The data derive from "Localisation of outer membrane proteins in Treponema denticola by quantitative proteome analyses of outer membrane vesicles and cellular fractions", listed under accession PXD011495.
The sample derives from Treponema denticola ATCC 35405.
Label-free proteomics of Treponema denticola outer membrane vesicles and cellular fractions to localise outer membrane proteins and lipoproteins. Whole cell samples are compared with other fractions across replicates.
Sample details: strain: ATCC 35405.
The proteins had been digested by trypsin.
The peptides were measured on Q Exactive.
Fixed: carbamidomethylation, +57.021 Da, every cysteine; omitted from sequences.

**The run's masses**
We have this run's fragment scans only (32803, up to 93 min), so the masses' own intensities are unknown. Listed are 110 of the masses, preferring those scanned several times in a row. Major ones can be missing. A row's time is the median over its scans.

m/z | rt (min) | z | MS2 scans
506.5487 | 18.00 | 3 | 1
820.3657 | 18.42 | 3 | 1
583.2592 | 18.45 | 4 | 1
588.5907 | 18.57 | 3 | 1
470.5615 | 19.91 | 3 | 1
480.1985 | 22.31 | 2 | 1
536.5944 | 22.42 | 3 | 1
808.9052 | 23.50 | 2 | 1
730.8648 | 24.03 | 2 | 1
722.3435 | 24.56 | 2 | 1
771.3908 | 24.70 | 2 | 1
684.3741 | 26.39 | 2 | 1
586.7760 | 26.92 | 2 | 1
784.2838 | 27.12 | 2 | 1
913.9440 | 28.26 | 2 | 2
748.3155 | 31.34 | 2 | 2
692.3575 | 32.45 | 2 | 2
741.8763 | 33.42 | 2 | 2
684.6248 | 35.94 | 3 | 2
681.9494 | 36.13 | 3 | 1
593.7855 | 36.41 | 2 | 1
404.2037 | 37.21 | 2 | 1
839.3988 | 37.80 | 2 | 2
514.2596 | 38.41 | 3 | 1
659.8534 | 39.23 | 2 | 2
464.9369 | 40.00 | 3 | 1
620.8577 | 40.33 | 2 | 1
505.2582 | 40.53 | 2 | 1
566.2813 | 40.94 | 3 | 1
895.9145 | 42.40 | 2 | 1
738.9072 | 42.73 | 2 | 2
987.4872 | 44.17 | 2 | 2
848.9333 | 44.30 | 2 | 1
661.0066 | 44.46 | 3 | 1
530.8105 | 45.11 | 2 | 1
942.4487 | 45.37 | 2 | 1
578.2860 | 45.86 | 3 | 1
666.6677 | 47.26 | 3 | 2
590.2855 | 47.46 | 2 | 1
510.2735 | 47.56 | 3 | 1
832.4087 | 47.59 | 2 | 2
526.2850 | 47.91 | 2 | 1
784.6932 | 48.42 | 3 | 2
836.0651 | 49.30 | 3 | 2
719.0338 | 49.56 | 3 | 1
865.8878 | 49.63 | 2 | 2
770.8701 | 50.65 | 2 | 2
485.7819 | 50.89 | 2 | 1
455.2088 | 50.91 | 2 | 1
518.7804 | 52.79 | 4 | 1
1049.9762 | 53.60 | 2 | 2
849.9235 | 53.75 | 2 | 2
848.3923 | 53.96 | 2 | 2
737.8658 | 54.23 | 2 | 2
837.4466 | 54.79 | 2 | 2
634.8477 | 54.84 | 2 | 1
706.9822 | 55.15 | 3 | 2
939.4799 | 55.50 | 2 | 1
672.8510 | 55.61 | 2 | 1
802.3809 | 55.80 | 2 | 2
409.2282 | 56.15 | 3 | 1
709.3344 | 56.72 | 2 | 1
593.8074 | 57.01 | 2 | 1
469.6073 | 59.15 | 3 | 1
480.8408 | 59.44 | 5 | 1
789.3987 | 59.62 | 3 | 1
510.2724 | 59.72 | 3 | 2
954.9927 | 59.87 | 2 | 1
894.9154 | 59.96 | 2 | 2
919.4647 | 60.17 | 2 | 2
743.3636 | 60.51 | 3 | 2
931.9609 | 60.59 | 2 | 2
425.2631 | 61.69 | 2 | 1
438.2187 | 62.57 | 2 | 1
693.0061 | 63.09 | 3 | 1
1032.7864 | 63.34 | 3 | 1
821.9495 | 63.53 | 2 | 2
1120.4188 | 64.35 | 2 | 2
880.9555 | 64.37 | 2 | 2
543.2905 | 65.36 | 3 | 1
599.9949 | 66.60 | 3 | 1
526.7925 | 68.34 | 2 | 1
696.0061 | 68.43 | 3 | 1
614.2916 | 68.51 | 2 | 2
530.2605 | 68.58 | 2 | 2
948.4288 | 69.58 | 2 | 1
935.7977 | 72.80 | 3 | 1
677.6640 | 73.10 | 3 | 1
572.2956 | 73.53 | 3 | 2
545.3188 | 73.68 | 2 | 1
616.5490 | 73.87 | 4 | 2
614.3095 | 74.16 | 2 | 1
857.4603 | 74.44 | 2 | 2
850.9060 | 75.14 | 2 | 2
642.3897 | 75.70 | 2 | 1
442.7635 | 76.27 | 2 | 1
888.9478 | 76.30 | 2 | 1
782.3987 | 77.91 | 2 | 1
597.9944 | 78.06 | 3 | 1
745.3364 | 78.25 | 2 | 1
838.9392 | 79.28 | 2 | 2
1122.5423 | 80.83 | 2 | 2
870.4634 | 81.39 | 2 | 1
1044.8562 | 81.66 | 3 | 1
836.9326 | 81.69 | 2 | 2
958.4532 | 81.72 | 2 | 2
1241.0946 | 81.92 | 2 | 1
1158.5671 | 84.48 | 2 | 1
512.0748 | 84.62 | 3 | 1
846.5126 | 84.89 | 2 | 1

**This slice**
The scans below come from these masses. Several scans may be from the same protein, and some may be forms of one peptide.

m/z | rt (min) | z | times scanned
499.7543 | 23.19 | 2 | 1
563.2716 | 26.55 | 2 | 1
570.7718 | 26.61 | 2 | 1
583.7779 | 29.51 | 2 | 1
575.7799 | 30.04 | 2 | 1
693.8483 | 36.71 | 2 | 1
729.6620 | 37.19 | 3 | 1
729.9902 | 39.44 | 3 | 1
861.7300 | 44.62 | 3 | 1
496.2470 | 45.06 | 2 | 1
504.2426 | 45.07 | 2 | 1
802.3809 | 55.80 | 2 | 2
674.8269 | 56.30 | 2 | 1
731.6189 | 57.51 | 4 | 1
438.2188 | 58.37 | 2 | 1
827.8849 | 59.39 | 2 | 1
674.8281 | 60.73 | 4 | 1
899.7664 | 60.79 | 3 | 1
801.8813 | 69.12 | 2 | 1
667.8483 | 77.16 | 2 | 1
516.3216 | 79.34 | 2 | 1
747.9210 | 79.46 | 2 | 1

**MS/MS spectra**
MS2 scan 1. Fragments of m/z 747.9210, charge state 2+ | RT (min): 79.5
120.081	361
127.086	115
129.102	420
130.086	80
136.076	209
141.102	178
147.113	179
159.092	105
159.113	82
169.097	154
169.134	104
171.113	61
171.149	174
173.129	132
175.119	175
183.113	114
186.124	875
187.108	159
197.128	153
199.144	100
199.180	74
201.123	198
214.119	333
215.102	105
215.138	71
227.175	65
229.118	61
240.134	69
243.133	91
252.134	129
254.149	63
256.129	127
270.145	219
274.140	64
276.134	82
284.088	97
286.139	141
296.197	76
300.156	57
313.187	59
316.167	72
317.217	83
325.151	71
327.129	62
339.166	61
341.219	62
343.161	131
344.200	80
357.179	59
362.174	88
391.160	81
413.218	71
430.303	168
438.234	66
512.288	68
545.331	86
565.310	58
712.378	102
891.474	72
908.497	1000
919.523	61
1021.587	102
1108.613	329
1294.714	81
Fragment annotation:
175.119  y1
565.310  y5
712.378  y6
908.497  y8
1021.587  y9
1108.613  y10
1294.714  y12
201.123  b2
891.474  y8-NH3
183.113  b2-H2O
270.145  b3-H2O
173.129  a2
256.129  int SSV-H2O
274.140  int SSV
120.081  immonium F
Possible peptides: {"ISSVSLPVFSVFGR": 0.99}
Protein: Transporter, putative (TDE_1111, Q73NP1)

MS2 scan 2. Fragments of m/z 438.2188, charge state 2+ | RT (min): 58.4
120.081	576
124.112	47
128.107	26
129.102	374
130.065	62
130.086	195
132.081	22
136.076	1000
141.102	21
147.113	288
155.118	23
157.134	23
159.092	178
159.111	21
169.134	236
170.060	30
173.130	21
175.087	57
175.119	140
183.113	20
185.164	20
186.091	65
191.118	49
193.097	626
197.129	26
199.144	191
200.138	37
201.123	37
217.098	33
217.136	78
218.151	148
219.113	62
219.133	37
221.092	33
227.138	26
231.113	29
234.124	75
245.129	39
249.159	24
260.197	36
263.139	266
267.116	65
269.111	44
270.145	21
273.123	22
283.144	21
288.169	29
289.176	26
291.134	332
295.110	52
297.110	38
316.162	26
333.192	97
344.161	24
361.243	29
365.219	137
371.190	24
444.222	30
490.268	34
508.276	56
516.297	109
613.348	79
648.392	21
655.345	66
Fragment annotation: no ion series assigned
Possible peptides: unassigned

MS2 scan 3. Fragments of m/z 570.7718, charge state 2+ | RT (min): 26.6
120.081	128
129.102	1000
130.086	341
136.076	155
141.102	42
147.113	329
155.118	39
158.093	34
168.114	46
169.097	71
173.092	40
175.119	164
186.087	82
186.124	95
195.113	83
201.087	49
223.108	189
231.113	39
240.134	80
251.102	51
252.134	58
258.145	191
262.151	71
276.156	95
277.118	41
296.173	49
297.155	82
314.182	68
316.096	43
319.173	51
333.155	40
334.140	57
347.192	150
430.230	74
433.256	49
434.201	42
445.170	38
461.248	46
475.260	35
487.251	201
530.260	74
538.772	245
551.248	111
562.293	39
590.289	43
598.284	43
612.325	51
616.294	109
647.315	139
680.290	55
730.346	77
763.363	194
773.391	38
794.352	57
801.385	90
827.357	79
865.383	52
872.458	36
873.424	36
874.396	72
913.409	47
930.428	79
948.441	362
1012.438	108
Fragment annotation:
147.113  y1
276.156  y2
347.192  y3
551.248  y5
680.290  y6
827.357  y7
1012.438  y9
186.124  b2
314.182  b3
461.248  b4
590.289  b5
647.315  b6
794.352  b7
865.383  b8
129.102  y1-H2O
130.086  y1-NH3
258.145  y2-H2O
430.230  y4-CH4SO
487.251  y5-CH4SO
616.294  y6-CH4SO
763.363  y7-CH4SO
948.441  y9-CH4SO
168.114  b2-H2O
169.097  b2-NH3
296.173  b3-H2O
297.155  b3-NH3
730.346  b7-CH4SO
801.385  b8-CH4SO
930.428  b9-CH4SO
433.256  a4
538.772  precursor-CH4SO 2+
333.155  int GQF
334.140  int FEG
120.081  immonium F
Possible peptides: {"KGQFEGM(ox)AEK": 0.99}
Protein: glutamate formimidoyltransferase (TDE_0296, Q73QZ7)

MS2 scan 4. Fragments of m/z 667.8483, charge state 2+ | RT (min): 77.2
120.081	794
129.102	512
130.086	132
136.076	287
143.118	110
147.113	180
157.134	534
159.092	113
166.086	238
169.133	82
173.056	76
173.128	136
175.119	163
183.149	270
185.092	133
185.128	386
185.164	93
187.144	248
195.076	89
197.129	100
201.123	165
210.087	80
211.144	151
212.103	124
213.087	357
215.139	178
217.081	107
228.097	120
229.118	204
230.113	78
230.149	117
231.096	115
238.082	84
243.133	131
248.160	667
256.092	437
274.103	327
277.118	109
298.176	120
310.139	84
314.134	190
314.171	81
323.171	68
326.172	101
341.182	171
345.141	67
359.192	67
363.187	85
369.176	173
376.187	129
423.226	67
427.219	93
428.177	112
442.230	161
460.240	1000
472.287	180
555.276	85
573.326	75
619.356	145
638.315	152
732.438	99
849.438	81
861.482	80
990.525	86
Fragment annotation: no ion series assigned
Possible peptides: unidentified

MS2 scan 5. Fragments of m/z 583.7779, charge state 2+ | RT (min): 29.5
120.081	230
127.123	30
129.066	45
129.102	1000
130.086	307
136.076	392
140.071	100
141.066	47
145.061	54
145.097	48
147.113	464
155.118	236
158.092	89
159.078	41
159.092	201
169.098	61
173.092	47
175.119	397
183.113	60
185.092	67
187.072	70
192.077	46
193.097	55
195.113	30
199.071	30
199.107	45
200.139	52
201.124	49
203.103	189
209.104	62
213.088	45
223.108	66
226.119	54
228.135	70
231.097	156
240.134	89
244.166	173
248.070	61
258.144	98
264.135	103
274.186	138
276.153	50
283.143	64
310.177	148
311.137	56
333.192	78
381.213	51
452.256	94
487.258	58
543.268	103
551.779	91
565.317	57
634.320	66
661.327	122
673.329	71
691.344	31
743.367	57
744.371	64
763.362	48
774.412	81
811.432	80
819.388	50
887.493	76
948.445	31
Compared with scan 3, the neutral mass is about 26.01 Da heavier. Shared peaks include that scan's y1 and y2. Shifted by that mass: scan 3's b4 to 487.258, b6 to 673.329.
Fragment annotation:
147.113  y1
276.153  y2
155.118  b1
487.258  b4
673.329  b6
129.102  y1-H2O
130.086  y1-NH3
258.144  y2-H2O
763.362  y7-CH4SO
948.445  y9-CH4SO
195.113  b2-NH3
127.123  a1
551.779  precursor-CH4SO 2+
120.081  immonium F
Possible peptides: {"(+26)-KGQFEGM(ox)AEK": 0.75}
Protein: glutamate formimidoyltransferase (TDE_0296, Q73QZ7), if the peptide is right

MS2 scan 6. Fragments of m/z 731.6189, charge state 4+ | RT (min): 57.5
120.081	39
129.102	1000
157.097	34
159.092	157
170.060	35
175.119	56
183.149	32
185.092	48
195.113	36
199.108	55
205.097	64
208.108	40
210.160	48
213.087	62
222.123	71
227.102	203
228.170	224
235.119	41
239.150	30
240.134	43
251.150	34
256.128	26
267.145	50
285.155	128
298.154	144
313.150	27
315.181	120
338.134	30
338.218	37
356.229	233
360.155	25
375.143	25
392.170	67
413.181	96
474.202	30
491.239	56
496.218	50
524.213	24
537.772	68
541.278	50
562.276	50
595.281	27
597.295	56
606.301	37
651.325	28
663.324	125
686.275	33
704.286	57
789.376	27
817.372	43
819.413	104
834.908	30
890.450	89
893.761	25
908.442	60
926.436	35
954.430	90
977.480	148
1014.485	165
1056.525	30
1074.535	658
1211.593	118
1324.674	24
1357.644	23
Fragment annotation:
175.119  y1
392.170  y3
491.239  y4
562.276  y5
663.324  y6
819.413  y8
890.450  y9
977.480  y10
1074.535  y11
537.772  y11 2+
1211.593  y12
606.301  y12 2+
1324.674  y13
834.908  y17 2+
908.442  y18 2+
1014.485  y20 2+
228.170  b2
356.229  b3
375.143  y3-NH3
1056.525  y11-H2O
597.295  y12-H2O 2+
210.160  b2-H2O
338.218  b3-H2O
129.102  int GV-CO
157.097  int GV
185.092  int PS
199.108  int PE-CO
205.097  int FG
213.087  int PD
227.102  int PE
235.119  int HP
251.150  int IH
256.128  int PSA
313.150  int PSAG
315.181  int WK
360.155  int PDF
413.181  int PEW
541.278  int PEWK
120.081  immonium F
159.092  immonium W
Possible peptides: {"VKQPEWKPDFGGTEIHPSAGVTAVGCR": 0.99}
Protein: glutamate formimidoyltransferase (TDE_0296, Q73QZ7)

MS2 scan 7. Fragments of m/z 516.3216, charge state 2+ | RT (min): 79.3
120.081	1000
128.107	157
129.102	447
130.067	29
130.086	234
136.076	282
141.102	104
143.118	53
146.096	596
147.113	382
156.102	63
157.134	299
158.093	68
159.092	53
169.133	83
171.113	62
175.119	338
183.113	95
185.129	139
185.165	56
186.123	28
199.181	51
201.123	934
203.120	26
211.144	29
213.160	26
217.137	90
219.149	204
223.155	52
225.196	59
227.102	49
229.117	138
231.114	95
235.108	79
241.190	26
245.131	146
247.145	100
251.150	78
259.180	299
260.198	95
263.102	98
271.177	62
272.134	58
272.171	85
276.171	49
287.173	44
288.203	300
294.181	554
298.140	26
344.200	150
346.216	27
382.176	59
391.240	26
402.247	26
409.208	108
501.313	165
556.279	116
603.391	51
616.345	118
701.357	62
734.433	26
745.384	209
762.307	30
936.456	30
Fragment annotation:
147.113  y1
260.198  y2
391.240  y3
603.391  y5
734.433  y6
185.129  b2
129.102  y1-H2O
130.086  y1-NH3
157.134  a2
Possible peptides: {"ALLMVLMLK": 0.90}
Protein: Transglutaminase-like domain-containing protein (TDE_1451, Q73MQ7)

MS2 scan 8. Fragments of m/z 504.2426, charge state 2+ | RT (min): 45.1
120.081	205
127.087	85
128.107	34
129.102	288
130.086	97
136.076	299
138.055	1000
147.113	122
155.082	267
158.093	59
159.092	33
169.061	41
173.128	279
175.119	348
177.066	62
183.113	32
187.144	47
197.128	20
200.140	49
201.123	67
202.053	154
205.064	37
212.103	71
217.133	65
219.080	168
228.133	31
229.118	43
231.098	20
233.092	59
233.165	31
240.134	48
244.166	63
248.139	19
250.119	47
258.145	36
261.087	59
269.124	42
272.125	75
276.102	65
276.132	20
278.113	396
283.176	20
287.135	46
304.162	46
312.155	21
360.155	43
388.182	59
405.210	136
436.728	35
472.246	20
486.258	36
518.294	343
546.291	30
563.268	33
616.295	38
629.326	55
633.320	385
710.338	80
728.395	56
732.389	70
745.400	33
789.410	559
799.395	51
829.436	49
Fragment annotation:
175.119  y1
304.162  y2
405.210  y3
518.294  y4
633.320  y5
732.389  y6
789.410  y7
219.080  b2
276.102  b3
158.093  y1-NH3
287.135  y2-NH3
388.182  y3-NH3
616.295  y5-NH3
155.082  b2-CH4SO
212.103  b3-CH4SO
472.246  precursor-CH4SO 2+
272.125  int GVD
Possible peptides: {"AM(ox)GVDLTER": 0.99}
Protein: glutamate formimidoyltransferase (TDE_0296, Q73QZ7)

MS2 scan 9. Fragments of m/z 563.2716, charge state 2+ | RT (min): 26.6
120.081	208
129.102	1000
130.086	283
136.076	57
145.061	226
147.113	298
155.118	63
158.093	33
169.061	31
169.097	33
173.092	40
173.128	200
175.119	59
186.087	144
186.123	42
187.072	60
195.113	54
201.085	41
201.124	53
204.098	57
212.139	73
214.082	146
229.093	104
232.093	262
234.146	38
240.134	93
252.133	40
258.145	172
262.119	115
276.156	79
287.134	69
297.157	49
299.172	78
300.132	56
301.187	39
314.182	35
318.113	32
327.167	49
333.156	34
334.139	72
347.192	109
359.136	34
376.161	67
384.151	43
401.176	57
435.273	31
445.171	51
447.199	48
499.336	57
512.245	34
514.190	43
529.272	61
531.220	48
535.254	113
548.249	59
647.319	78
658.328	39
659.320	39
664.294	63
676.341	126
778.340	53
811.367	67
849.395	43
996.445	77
Fragment annotation:
147.113  y1
276.156  y2
347.192  y3
535.254  y5
664.294  y6
811.367  y7
996.445  y9
186.123  b2
314.182  b3
647.319  b6
849.395  b8
129.102  y1-H2O
130.086  y1-NH3
258.145  y2-H2O
169.097  b2-NH3
297.157  b3-NH3
287.134  b5-NH3 2+
318.113  int EGM
333.156  int GQF
334.139  int FEG
120.081  immonium F
Possible peptides: {"KGQFEGMAEK isolated at M+1": 0.90}
Protein: glutamate formimidoyltransferase (TDE_0296, Q73QZ7)

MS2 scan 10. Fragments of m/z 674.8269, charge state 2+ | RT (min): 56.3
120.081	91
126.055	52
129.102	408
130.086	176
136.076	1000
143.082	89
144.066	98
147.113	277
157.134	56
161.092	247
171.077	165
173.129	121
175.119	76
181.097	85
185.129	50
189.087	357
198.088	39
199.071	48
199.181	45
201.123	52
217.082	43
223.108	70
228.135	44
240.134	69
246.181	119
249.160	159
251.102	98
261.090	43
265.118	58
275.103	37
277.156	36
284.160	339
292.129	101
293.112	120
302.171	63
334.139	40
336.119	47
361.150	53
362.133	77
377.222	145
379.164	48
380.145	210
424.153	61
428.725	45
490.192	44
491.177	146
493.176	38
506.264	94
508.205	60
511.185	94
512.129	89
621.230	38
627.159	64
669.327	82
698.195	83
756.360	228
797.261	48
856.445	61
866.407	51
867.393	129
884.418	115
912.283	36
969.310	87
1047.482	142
Fragment annotation:
147.113  y1
246.181  y2
377.222  y3
506.264  y4
669.327  y5
756.360  y6
884.418  y7
1047.482  y8
189.087  b2
302.171  b3
129.102  y1-H2O
130.086  y1-NH3
866.407  y7-H2O
867.393  y7-NH3
171.077  b2-H2O
284.160  b3-H2O
161.092  a2
173.129  int SL-CO
201.123  int SL
223.108  int SY-CO
249.160  int LY-CO
251.102  int SY
261.090  int EM
265.118  int YE-CO
275.103  int YE-H2O
277.156  int LY
292.129  int YQ
293.112  int YE
361.150  int YQS-H2O
362.133  int SYE-H2O
379.164  int YQS
380.145  int SYE
424.153  int YEM
508.205  int QSYE
511.185  int SYEM
136.076  immonium Y
Possible peptides: {"TSLYQSYEMVK": 0.99}
Protein: glutamate formimidoyltransferase (TDE_0296, Q73QZ7)

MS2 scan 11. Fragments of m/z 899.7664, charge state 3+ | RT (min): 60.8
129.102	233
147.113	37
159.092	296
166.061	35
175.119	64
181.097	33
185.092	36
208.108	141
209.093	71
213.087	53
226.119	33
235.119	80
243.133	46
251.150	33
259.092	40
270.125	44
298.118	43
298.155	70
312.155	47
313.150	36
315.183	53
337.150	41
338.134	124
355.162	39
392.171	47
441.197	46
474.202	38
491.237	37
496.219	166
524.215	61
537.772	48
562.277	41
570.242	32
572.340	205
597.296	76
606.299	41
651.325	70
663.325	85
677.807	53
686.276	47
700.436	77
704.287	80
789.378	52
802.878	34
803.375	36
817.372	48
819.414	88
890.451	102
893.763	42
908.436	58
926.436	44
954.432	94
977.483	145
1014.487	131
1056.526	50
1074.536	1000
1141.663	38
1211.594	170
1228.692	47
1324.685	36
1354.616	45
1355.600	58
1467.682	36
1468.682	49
Fragment annotation:
175.119  y1
392.171  y3
491.237  y4
562.277  y5
663.325  y6
819.414  y8
890.451  y9
977.483  y10
1074.536  y11
537.772  y11 2+
1211.594  y12
606.299  y12 2+
1324.685  y13
908.436  y18 2+
1014.487  y20 2+
226.119  b2
355.162  b3
1056.526  y11-H2O
597.296  y12-H2O 2+
208.108  b2-H2O
209.093  b2-NH3
337.150  b3-H2O
338.134  b3-NH3
524.215  b4-NH3
651.325  b5-H2O
1354.616  b12-H2O
1355.600  b12-NH3
677.807  b12-H2O 2+
1467.682  b13-H2O
1468.682  b13-NH3
802.878  b14-H2O 2+
803.375  b14-NH3 2+
893.763  precursor-NH3 3+
185.092  int PS
213.087  int PD
235.119  int HP
243.133  int EI
251.150  int IH
313.150  int PSAG
315.183  int WK
159.092  immonium W
Possible peptides: {"QPEWKPDFGGTEIHPSAGVTAVGCR isolated at M+1": 0.99}
Protein: glutamate formimidoyltransferase (TDE_0296, Q73QZ7)

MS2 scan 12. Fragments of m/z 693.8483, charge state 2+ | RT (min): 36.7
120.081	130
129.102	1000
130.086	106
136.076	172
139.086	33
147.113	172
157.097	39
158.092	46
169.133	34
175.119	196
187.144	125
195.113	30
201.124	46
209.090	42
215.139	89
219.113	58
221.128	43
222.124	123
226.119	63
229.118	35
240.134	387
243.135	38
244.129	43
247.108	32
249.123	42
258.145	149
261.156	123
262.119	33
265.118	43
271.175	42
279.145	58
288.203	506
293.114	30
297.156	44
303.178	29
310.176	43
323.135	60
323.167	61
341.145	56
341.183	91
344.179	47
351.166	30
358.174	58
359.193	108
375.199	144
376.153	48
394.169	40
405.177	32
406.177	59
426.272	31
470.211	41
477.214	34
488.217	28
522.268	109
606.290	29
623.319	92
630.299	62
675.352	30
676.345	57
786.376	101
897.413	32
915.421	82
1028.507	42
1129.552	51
Fragment annotation:
147.113  y1
261.156  y2
375.199  y3
522.268  y4
623.319  y5
786.376  y6
915.421  y7
1028.507  y8
1129.552  y9
258.145  b2
359.193  b3
129.102  y1-H2O
130.086  y1-NH3
244.129  y2-NH3
358.174  y3-NH3
606.290  y5-NH3
897.413  y7-H2O
240.134  b2-H2O
341.183  b3-H2O
120.081  immonium F
136.076  immonium Y
Possible peptides: {"EKTIEYTFNNK": 0.99}
Protein: Transglutaminase-like domain-containing protein (TDE_1451, Q73MQ7)

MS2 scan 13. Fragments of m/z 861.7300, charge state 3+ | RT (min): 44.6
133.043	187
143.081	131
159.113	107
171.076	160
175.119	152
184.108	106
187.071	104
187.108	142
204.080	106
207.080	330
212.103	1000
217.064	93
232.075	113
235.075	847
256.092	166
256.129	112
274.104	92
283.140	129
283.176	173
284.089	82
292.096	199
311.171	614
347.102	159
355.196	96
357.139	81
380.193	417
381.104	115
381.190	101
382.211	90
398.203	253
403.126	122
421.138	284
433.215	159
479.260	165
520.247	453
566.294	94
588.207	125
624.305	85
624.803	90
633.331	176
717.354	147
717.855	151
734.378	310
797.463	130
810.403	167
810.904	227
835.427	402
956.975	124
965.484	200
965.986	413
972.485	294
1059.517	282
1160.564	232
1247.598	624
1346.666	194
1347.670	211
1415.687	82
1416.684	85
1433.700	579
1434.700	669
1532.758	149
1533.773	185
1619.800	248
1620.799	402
Fragment annotation: no ion series assigned
Possible peptides: no reliable match

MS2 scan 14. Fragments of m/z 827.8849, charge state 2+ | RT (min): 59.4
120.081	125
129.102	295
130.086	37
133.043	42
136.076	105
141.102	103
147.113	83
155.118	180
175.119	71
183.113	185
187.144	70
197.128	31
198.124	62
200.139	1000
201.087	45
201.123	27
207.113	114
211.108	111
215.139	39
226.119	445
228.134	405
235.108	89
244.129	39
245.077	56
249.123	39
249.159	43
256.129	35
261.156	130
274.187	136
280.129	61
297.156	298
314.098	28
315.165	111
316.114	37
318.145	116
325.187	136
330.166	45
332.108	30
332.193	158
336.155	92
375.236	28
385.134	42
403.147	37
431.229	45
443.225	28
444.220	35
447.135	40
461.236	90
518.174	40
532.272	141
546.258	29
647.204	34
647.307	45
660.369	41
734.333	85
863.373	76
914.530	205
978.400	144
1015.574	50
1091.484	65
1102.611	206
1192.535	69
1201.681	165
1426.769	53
Fragment annotation:
147.113  y1
261.156  y2
332.193  y3
461.236  y4
532.272  y5
734.333  y7
863.373  y8
978.400  y9
1091.484  y10
1192.535  y11
228.134  b2
315.165  b3
129.102  y1-H2O
130.086  y1-NH3
244.129  y2-NH3
443.225  y4-H2O
211.108  b2-NH3
297.156  b3-H2O
444.220  b4-H2O
546.258  b5-NH3
200.139  a2
183.113  int IS-H2O
187.144  int TI-CO
197.128  int TI-H2O
201.087  int AE
201.123  int IS
207.113  int SF-CO
215.139  int TI
235.108  int SF
245.077  int DE
249.123  int FT
314.098  int DES-H2O
316.114  int DAE
318.145  int SFT-H2O
330.166  int TID
332.108  int DES
336.155  int SFT
403.147  int ESDA
447.135  int DESD
120.081  immonium F
Possible peptides: {"NISFTIDESDAEANK isolated at M+1": 0.99}
Protein: Transglutaminase-like domain-containing protein (TDE_1451, Q73MQ7)

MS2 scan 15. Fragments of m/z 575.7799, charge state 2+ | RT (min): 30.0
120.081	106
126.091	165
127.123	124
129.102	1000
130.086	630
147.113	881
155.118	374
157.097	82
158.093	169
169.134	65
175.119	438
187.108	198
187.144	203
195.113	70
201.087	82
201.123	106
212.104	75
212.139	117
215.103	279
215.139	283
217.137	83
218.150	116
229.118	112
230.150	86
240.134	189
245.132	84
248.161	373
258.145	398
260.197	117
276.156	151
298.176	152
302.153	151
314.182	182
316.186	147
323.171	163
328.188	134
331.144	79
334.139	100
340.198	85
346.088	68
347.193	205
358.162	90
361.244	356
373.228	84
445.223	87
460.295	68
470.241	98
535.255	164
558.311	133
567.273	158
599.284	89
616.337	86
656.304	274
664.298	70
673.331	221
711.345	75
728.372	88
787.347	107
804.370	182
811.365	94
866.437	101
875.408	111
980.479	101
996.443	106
Against scan 3, the neutral mass is about 10.02 Da heavier. The peaks in common include scan 3's y1, y2 and y3. Moved by the same mass: scan 3's b7 to 804.370, b8 to 875.408.
Fragment annotation:
147.113  y1
276.156  y2
347.193  y3
535.255  y5
664.298  y6
811.365  y7
996.443  y9
155.118  b1
212.139  b2
340.198  b3
673.331  b6
804.370  b7
875.408  b8
129.102  y1-H2O
130.086  y1-NH3
258.145  y2-H2O
195.113  b2-NH3
323.171  b3-NH3
470.241  b4-NH3
599.284  b5-NH3
656.304  b6-NH3
787.347  b7-NH3
127.123  a1
567.273  precursor-NH3 2+
201.087  int AE
334.139  int FEG
120.081  immonium F
Possible peptides: {"(+26)-KGQFEGMAEK": 0.90}
Protein: glutamate formimidoyltransferase (TDE_0296, Q73QZ7)

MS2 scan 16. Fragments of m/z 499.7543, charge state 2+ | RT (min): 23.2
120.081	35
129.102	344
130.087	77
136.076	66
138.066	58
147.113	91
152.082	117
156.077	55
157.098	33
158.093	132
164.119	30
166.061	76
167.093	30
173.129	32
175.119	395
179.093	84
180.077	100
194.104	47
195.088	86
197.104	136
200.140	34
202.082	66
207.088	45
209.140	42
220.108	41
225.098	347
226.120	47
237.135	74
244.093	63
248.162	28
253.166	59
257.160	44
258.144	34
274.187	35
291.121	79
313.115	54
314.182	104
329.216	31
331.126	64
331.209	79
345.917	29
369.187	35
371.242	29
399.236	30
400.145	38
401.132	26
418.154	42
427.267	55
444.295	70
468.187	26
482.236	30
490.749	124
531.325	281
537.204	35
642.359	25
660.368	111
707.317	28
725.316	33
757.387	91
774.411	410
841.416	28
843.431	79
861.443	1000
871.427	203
Fragment annotation:
175.119  y1
274.187  y2
331.209  y3
444.295  y4
531.325  y5
660.368  y6
774.411  y7
861.443  y8
225.098  b2
468.187  b4
725.316  b7
158.093  y1-NH3
257.160  y2-NH3
314.182  y3-NH3
427.267  y4-NH3
642.359  y6-H2O
757.387  y7-NH3
843.431  y8-H2O
207.088  b2-H2O
537.204  b5-H2O
707.317  b7-H2O
197.104  a2
490.749  precursor-H2O 2+
129.102  int GV-CO
157.098  int GV
202.082  int SN
244.093  int NE
258.144  int SLG
313.115  int SNE-H2O
331.126  int SNE
418.154  int SNES
Possible peptides: {"HSNESLGVR": 0.99}
Protein: Transporter, putative (TDE_1111, Q73NP1)

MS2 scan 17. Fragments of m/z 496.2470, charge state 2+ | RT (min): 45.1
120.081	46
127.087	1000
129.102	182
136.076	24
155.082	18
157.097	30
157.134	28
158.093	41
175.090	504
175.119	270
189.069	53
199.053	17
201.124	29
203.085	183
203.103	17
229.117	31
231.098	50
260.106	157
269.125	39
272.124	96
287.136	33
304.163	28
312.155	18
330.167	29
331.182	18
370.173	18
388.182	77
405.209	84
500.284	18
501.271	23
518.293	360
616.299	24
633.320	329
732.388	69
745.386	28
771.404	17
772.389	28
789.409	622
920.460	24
Compared with scan 8, this peptide measures about 15.99 Da lighter. Shared peaks include that scan's y1, y2, y3, y4, y5, y6 and y7. Shifted by that mass: scan 8's b2 to 203.085, b3 to 260.106.
Fragment annotation:
175.119  y1
304.163  y2
405.209  y3
518.293  y4
633.320  y5
732.388  y6
789.409  y7
203.085  b2
260.106  b3
158.093  y1-NH3
287.136  y2-NH3
388.182  y3-NH3
500.284  y4-H2O
501.271  y4-NH3
616.299  y5-NH3
771.404  y7-H2O
772.389  y7-NH3
175.090  a2
129.102  int GV-CO
157.097  int GV
189.069  int MG
201.124  int DL-CO
203.103  int TE-CO
229.117  int DL
231.098  int TE
272.124  int GVD
312.155  int DLT-H2O
330.167  int DLT
Possible peptides: {"AMGVDLTER": 0.99}
Protein: glutamate formimidoyltransferase (TDE_0296, Q73QZ7)

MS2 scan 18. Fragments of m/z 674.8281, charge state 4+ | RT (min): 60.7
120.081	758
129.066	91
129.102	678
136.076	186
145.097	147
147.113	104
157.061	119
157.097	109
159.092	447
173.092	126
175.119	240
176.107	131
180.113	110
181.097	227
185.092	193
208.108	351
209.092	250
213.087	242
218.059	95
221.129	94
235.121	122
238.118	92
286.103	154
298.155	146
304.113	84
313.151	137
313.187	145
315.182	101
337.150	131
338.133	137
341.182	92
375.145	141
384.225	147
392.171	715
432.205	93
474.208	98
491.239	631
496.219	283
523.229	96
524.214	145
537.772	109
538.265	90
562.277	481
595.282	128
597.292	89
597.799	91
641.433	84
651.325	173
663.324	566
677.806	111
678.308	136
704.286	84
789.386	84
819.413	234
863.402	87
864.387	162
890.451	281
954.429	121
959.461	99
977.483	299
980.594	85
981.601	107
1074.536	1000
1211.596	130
Compared with scan 6, the neutral mass is about 227.16 Da lighter. Recurring here: that scan's y5, y6, y8, y9, y10, y11, y11 2+ and y12.
Fragment annotation:
175.119  y1
392.171  y3
491.239  y4
562.277  y5
663.324  y6
819.413  y8
890.451  y9
977.483  y10
1074.536  y11
537.772  y11 2+
1211.596  y12
375.145  y3-NH3
474.208  y4-NH3
597.292  y12-H2O 2+
208.108  b2-H2O
209.092  b2-NH3
337.150  b3-H2O
338.133  b3-NH3
523.229  b4-H2O
524.214  b4-NH3
651.325  b5-H2O
863.402  b7-H2O
864.387  b7-NH3
432.205  b7-H2O 2+
677.806  b12-H2O 2+
129.066  int AG
129.102  int GV-CO
145.097  int TA-CO
157.097  int GV
173.092  int TA
185.092  int PS
213.087  int PD
218.059  int GC
235.121  int HP
313.151  int PSAG
315.182  int WK
341.182  int KPD
120.081  immonium F
159.092  immonium W
597.799  y12-H2O 2+ isotope
678.308  b12-H2O 2+ isotope
Possible peptides: {"QPEWKPDFGGTEIHPSAGVTAVGCR": 0.90}
Protein: glutamate formimidoyltransferase (TDE_0296, Q73QZ7)

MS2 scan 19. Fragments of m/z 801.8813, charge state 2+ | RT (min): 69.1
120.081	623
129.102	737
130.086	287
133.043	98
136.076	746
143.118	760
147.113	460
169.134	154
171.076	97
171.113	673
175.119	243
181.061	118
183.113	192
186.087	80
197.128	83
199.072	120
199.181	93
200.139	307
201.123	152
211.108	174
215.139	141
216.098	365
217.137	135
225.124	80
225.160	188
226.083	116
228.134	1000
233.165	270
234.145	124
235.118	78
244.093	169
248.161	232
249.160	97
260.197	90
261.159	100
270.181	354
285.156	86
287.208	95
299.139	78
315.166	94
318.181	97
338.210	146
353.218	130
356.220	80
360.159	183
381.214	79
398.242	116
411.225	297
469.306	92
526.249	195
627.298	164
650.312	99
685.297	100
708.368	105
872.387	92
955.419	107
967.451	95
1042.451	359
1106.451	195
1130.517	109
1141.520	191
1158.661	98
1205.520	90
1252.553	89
Fragment annotation:
147.113  y1
248.161  y2
411.225  y3
526.249  y4
627.298  y5
872.387  y7
1106.451  y9
1205.520  y10
171.113  b2
270.181  b3
398.242  b4
129.102  y1-H2O
130.086  y1-NH3
955.419  y8-CH4SO
1042.451  y9-CH4SO
1141.520  y10-CH4SO
381.214  b4-NH3
143.118  a2
315.166  int QVS
136.076  immonium Y
Possible peptides: {"GIVQVSM(ox)NMTDYTK": 0.95}
Protein: glutamate formimidoyltransferase (TDE_0296, Q73QZ7)

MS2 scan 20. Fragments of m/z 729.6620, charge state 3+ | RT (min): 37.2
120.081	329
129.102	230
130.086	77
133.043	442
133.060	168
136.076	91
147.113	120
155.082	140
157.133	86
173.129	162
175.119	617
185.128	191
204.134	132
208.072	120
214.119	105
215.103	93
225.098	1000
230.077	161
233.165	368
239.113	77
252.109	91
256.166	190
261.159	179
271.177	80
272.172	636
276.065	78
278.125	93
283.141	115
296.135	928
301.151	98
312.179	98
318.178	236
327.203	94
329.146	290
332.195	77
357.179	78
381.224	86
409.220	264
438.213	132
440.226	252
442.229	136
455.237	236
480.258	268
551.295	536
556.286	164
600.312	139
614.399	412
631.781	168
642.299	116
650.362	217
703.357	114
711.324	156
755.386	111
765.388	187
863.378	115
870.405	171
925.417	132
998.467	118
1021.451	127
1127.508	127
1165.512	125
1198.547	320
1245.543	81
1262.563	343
Fragment annotation:
147.113  y1
204.134  y2
318.178  y3
455.237  y4
556.286  y5
703.357  y6
863.378  y7
1021.451  y9
1165.512  y11
1262.563  y12
631.781  y12 2+
225.098  b2
296.135  b3
409.220  b4
480.258  b5
551.295  b6
650.362  b7
765.388  b8
925.417  b9
129.102  y1-H2O
130.086  y1-NH3
301.151  y3-NH3
438.213  y4-NH3
1245.543  y12-NH3
278.125  b3-H2O
381.224  a4
155.082  int PG
157.133  int AI-CO
185.128  int AI
215.103  int VD
239.113  int TH
252.109  int HN
256.166  int AIA
276.065  int DC
327.203  int AIAA
357.179  int AAVD
120.081  immonium F
133.043  immonium C(cam)
Possible peptides: {"SHAIAAVDCPGSGTCFTHNGK": 0.99}
Protein: Transglutaminase-like domain-containing protein (TDE_1451, Q73MQ7)

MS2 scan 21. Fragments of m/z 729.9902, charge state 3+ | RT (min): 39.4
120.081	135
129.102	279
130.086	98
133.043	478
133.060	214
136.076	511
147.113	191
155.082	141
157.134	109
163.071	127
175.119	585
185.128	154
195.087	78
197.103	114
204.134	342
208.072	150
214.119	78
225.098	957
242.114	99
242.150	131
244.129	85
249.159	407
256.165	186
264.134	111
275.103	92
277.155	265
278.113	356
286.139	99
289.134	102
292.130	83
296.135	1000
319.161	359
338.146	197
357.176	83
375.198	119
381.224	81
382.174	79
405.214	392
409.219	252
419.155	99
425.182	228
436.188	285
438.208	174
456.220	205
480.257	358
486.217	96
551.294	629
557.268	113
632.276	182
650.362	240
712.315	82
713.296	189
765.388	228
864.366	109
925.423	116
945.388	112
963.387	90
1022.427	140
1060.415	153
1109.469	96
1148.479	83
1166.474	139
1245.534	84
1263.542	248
Relative to scan 20, this peptide measures about 0.98 Da heavier. Recurring here: that scan's b4, b5, b6, b7, b8, b9, y1 and y2. Shifted by that mass: that scan's y3 to 319.161, y4 to 456.220, y5 to 557.268, y7 to 864.366, y9 to 1022.427.
Fragment annotation:
147.113  y1
204.134  y2
319.161  y3
456.220  y4
557.268  y5
864.366  y7
1022.427  y9
1109.469  y10
1263.542  y12
632.276  y12 2+
225.098  b2
296.135  b3
409.219  b4
480.257  b5
551.294  b6
650.362  b7
765.388  b8
925.423  b9
129.102  y1-H2O
130.086  y1-NH3
438.208  y4-H2O
1148.479  y11-H2O
1245.534  y12-H2O
197.103  a2
381.224  a4
155.082  int PG
157.134  int AI-CO
185.128  int AI
242.114  int PGS
242.150  int AAV
256.165  int AIA
286.139  int AVD
357.176  int AAVD
120.081  immonium F
133.043  immonium C(cam)
Possible peptides: {"SHAIAAVDCPGSGTCFTHN(deam)GK": 0.99}
Protein: Transglutaminase-like domain-containing protein (TDE_1451, Q73MQ7)

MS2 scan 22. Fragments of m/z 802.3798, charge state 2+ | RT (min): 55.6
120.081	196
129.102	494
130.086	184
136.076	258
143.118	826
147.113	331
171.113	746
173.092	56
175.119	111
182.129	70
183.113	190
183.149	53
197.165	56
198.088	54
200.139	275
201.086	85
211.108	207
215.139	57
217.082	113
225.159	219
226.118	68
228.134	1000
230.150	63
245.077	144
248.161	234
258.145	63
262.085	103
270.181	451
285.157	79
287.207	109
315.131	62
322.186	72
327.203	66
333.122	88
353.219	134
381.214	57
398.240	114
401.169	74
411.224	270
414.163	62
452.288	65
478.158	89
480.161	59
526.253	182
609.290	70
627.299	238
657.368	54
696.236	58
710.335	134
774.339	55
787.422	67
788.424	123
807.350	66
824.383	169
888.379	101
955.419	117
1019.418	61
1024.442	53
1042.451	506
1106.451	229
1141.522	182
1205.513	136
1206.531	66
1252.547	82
Fragment annotation:
147.113  y1
248.161  y2
411.224  y3
526.253  y4
627.299  y5
774.339  y6
888.379  y7
1019.418  y8
1106.451  y9
1205.513  y10
171.113  b2
270.181  b3
398.240  b4
129.102  y1-H2O
130.086  y1-NH3
230.150  y2-H2O
609.290  y5-H2O
710.335  y6-CH4SO
824.383  y7-CH4SO
955.419  y8-CH4SO
1042.451  y9-CH4SO
1141.522  y10-CH4SO
381.214  b4-NH3
143.118  a2
200.139  int VQ-CO
217.082  int TD
228.134  int VQ
262.085  int NM(ox)
327.203  int VQV
333.122  int SMN
478.158  int NM(ox)TD
480.161  int SMNM(ox)
136.076  immonium Y
Possible peptides: {"GIVQVSMNM(ox)TDYTK isolated at M+1": 0.98}
Protein: glutamate formimidoyltransferase (TDE_0296, Q73QZ7)

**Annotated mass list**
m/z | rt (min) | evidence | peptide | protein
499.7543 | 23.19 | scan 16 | HSNESLGVR | Transporter, putative (Q73NP1)
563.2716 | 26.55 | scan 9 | KGQFEGMAEK isolated at M+1 | glutamate formimidoyltransferase (Q73QZ7)
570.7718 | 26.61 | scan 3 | KGQFEGM(ox)AEK | glutamate formimidoyltransferase (Q73QZ7)
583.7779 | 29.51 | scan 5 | (+26)-KGQFEGM(ox)AEK (uncertain) | glutamate formimidoyltransferase (Q73QZ7), if the peptide is right
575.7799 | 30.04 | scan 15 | (+26)-KGQFEGMAEK | glutamate formimidoyltransferase (Q73QZ7)
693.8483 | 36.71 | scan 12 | EKTIEYTFNNK | Transglutaminase-like domain-containing protein (Q73MQ7)
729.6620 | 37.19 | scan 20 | SHAIAAVDCPGSGTCFTHNGK | Transglutaminase-like domain-containing protein (Q73MQ7)
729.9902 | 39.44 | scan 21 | SHAIAAVDCPGSGTCFTHN(deam)GK | Transglutaminase-like domain-containing protein (Q73MQ7)
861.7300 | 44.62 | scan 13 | unknown | -
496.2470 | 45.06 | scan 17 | AMGVDLTER | glutamate formimidoyltransferase (Q73QZ7)
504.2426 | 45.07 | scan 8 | AM(ox)GVDLTER | glutamate formimidoyltransferase (Q73QZ7)
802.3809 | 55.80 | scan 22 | GIVQVSMNM(ox)TDYTK isolated at M+1 | glutamate formimidoyltransferase (Q73QZ7)
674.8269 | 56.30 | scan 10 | TSLYQSYEMVK | glutamate formimidoyltransferase (Q73QZ7)
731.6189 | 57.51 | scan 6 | VKQPEWKPDFGGTEIHPSAGVTAVGCR | glutamate formimidoyltransferase (Q73QZ7)
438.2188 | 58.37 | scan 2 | unknown | -
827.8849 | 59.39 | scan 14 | NISFTIDESDAEANK isolated at M+1 | Transglutaminase-like domain-containing protein (Q73MQ7)
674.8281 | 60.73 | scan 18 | QPEWKPDFGGTEIHPSAGVTAVGCR | glutamate formimidoyltransferase (Q73QZ7)
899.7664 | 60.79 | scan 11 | QPEWKPDFGGTEIHPSAGVTAVGCR isolated at M+1 | glutamate formimidoyltransferase (Q73QZ7)
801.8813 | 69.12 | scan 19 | GIVQVSM(ox)NMTDYTK | glutamate formimidoyltransferase (Q73QZ7)
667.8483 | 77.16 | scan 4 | unknown | -
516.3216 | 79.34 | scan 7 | ALLMVLMLK | Transglutaminase-like domain-containing protein (Q73MQ7)
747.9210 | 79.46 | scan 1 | ISSVSLPVFSVFGR | Transporter, putative (Q73NP1)

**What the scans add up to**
- Scans 1 and 16: 2 peptides of Transporter, putative (TDE_1111, Q73NP1). These scans cover residues 271-279 and 282-295 of its 409 residues.
- Scans 3, 6, 8, 9, 10, 11, 15, 17, 18, 19 and 22: 6 peptides of glutamate formimidoyltransferase (TDE_0296, Q73QZ7). These scans cover residues 144-180 and 217-250 of its 299 residues. Scan 5 may belong here too.
- Scans 7, 12, 14, 20 and 21: 4 peptides of Transglutaminase-like domain-containing protein (TDE_1451, Q73MQ7). These scans cover residues 162-187, 289-297 and 312-332 of its 372 residues.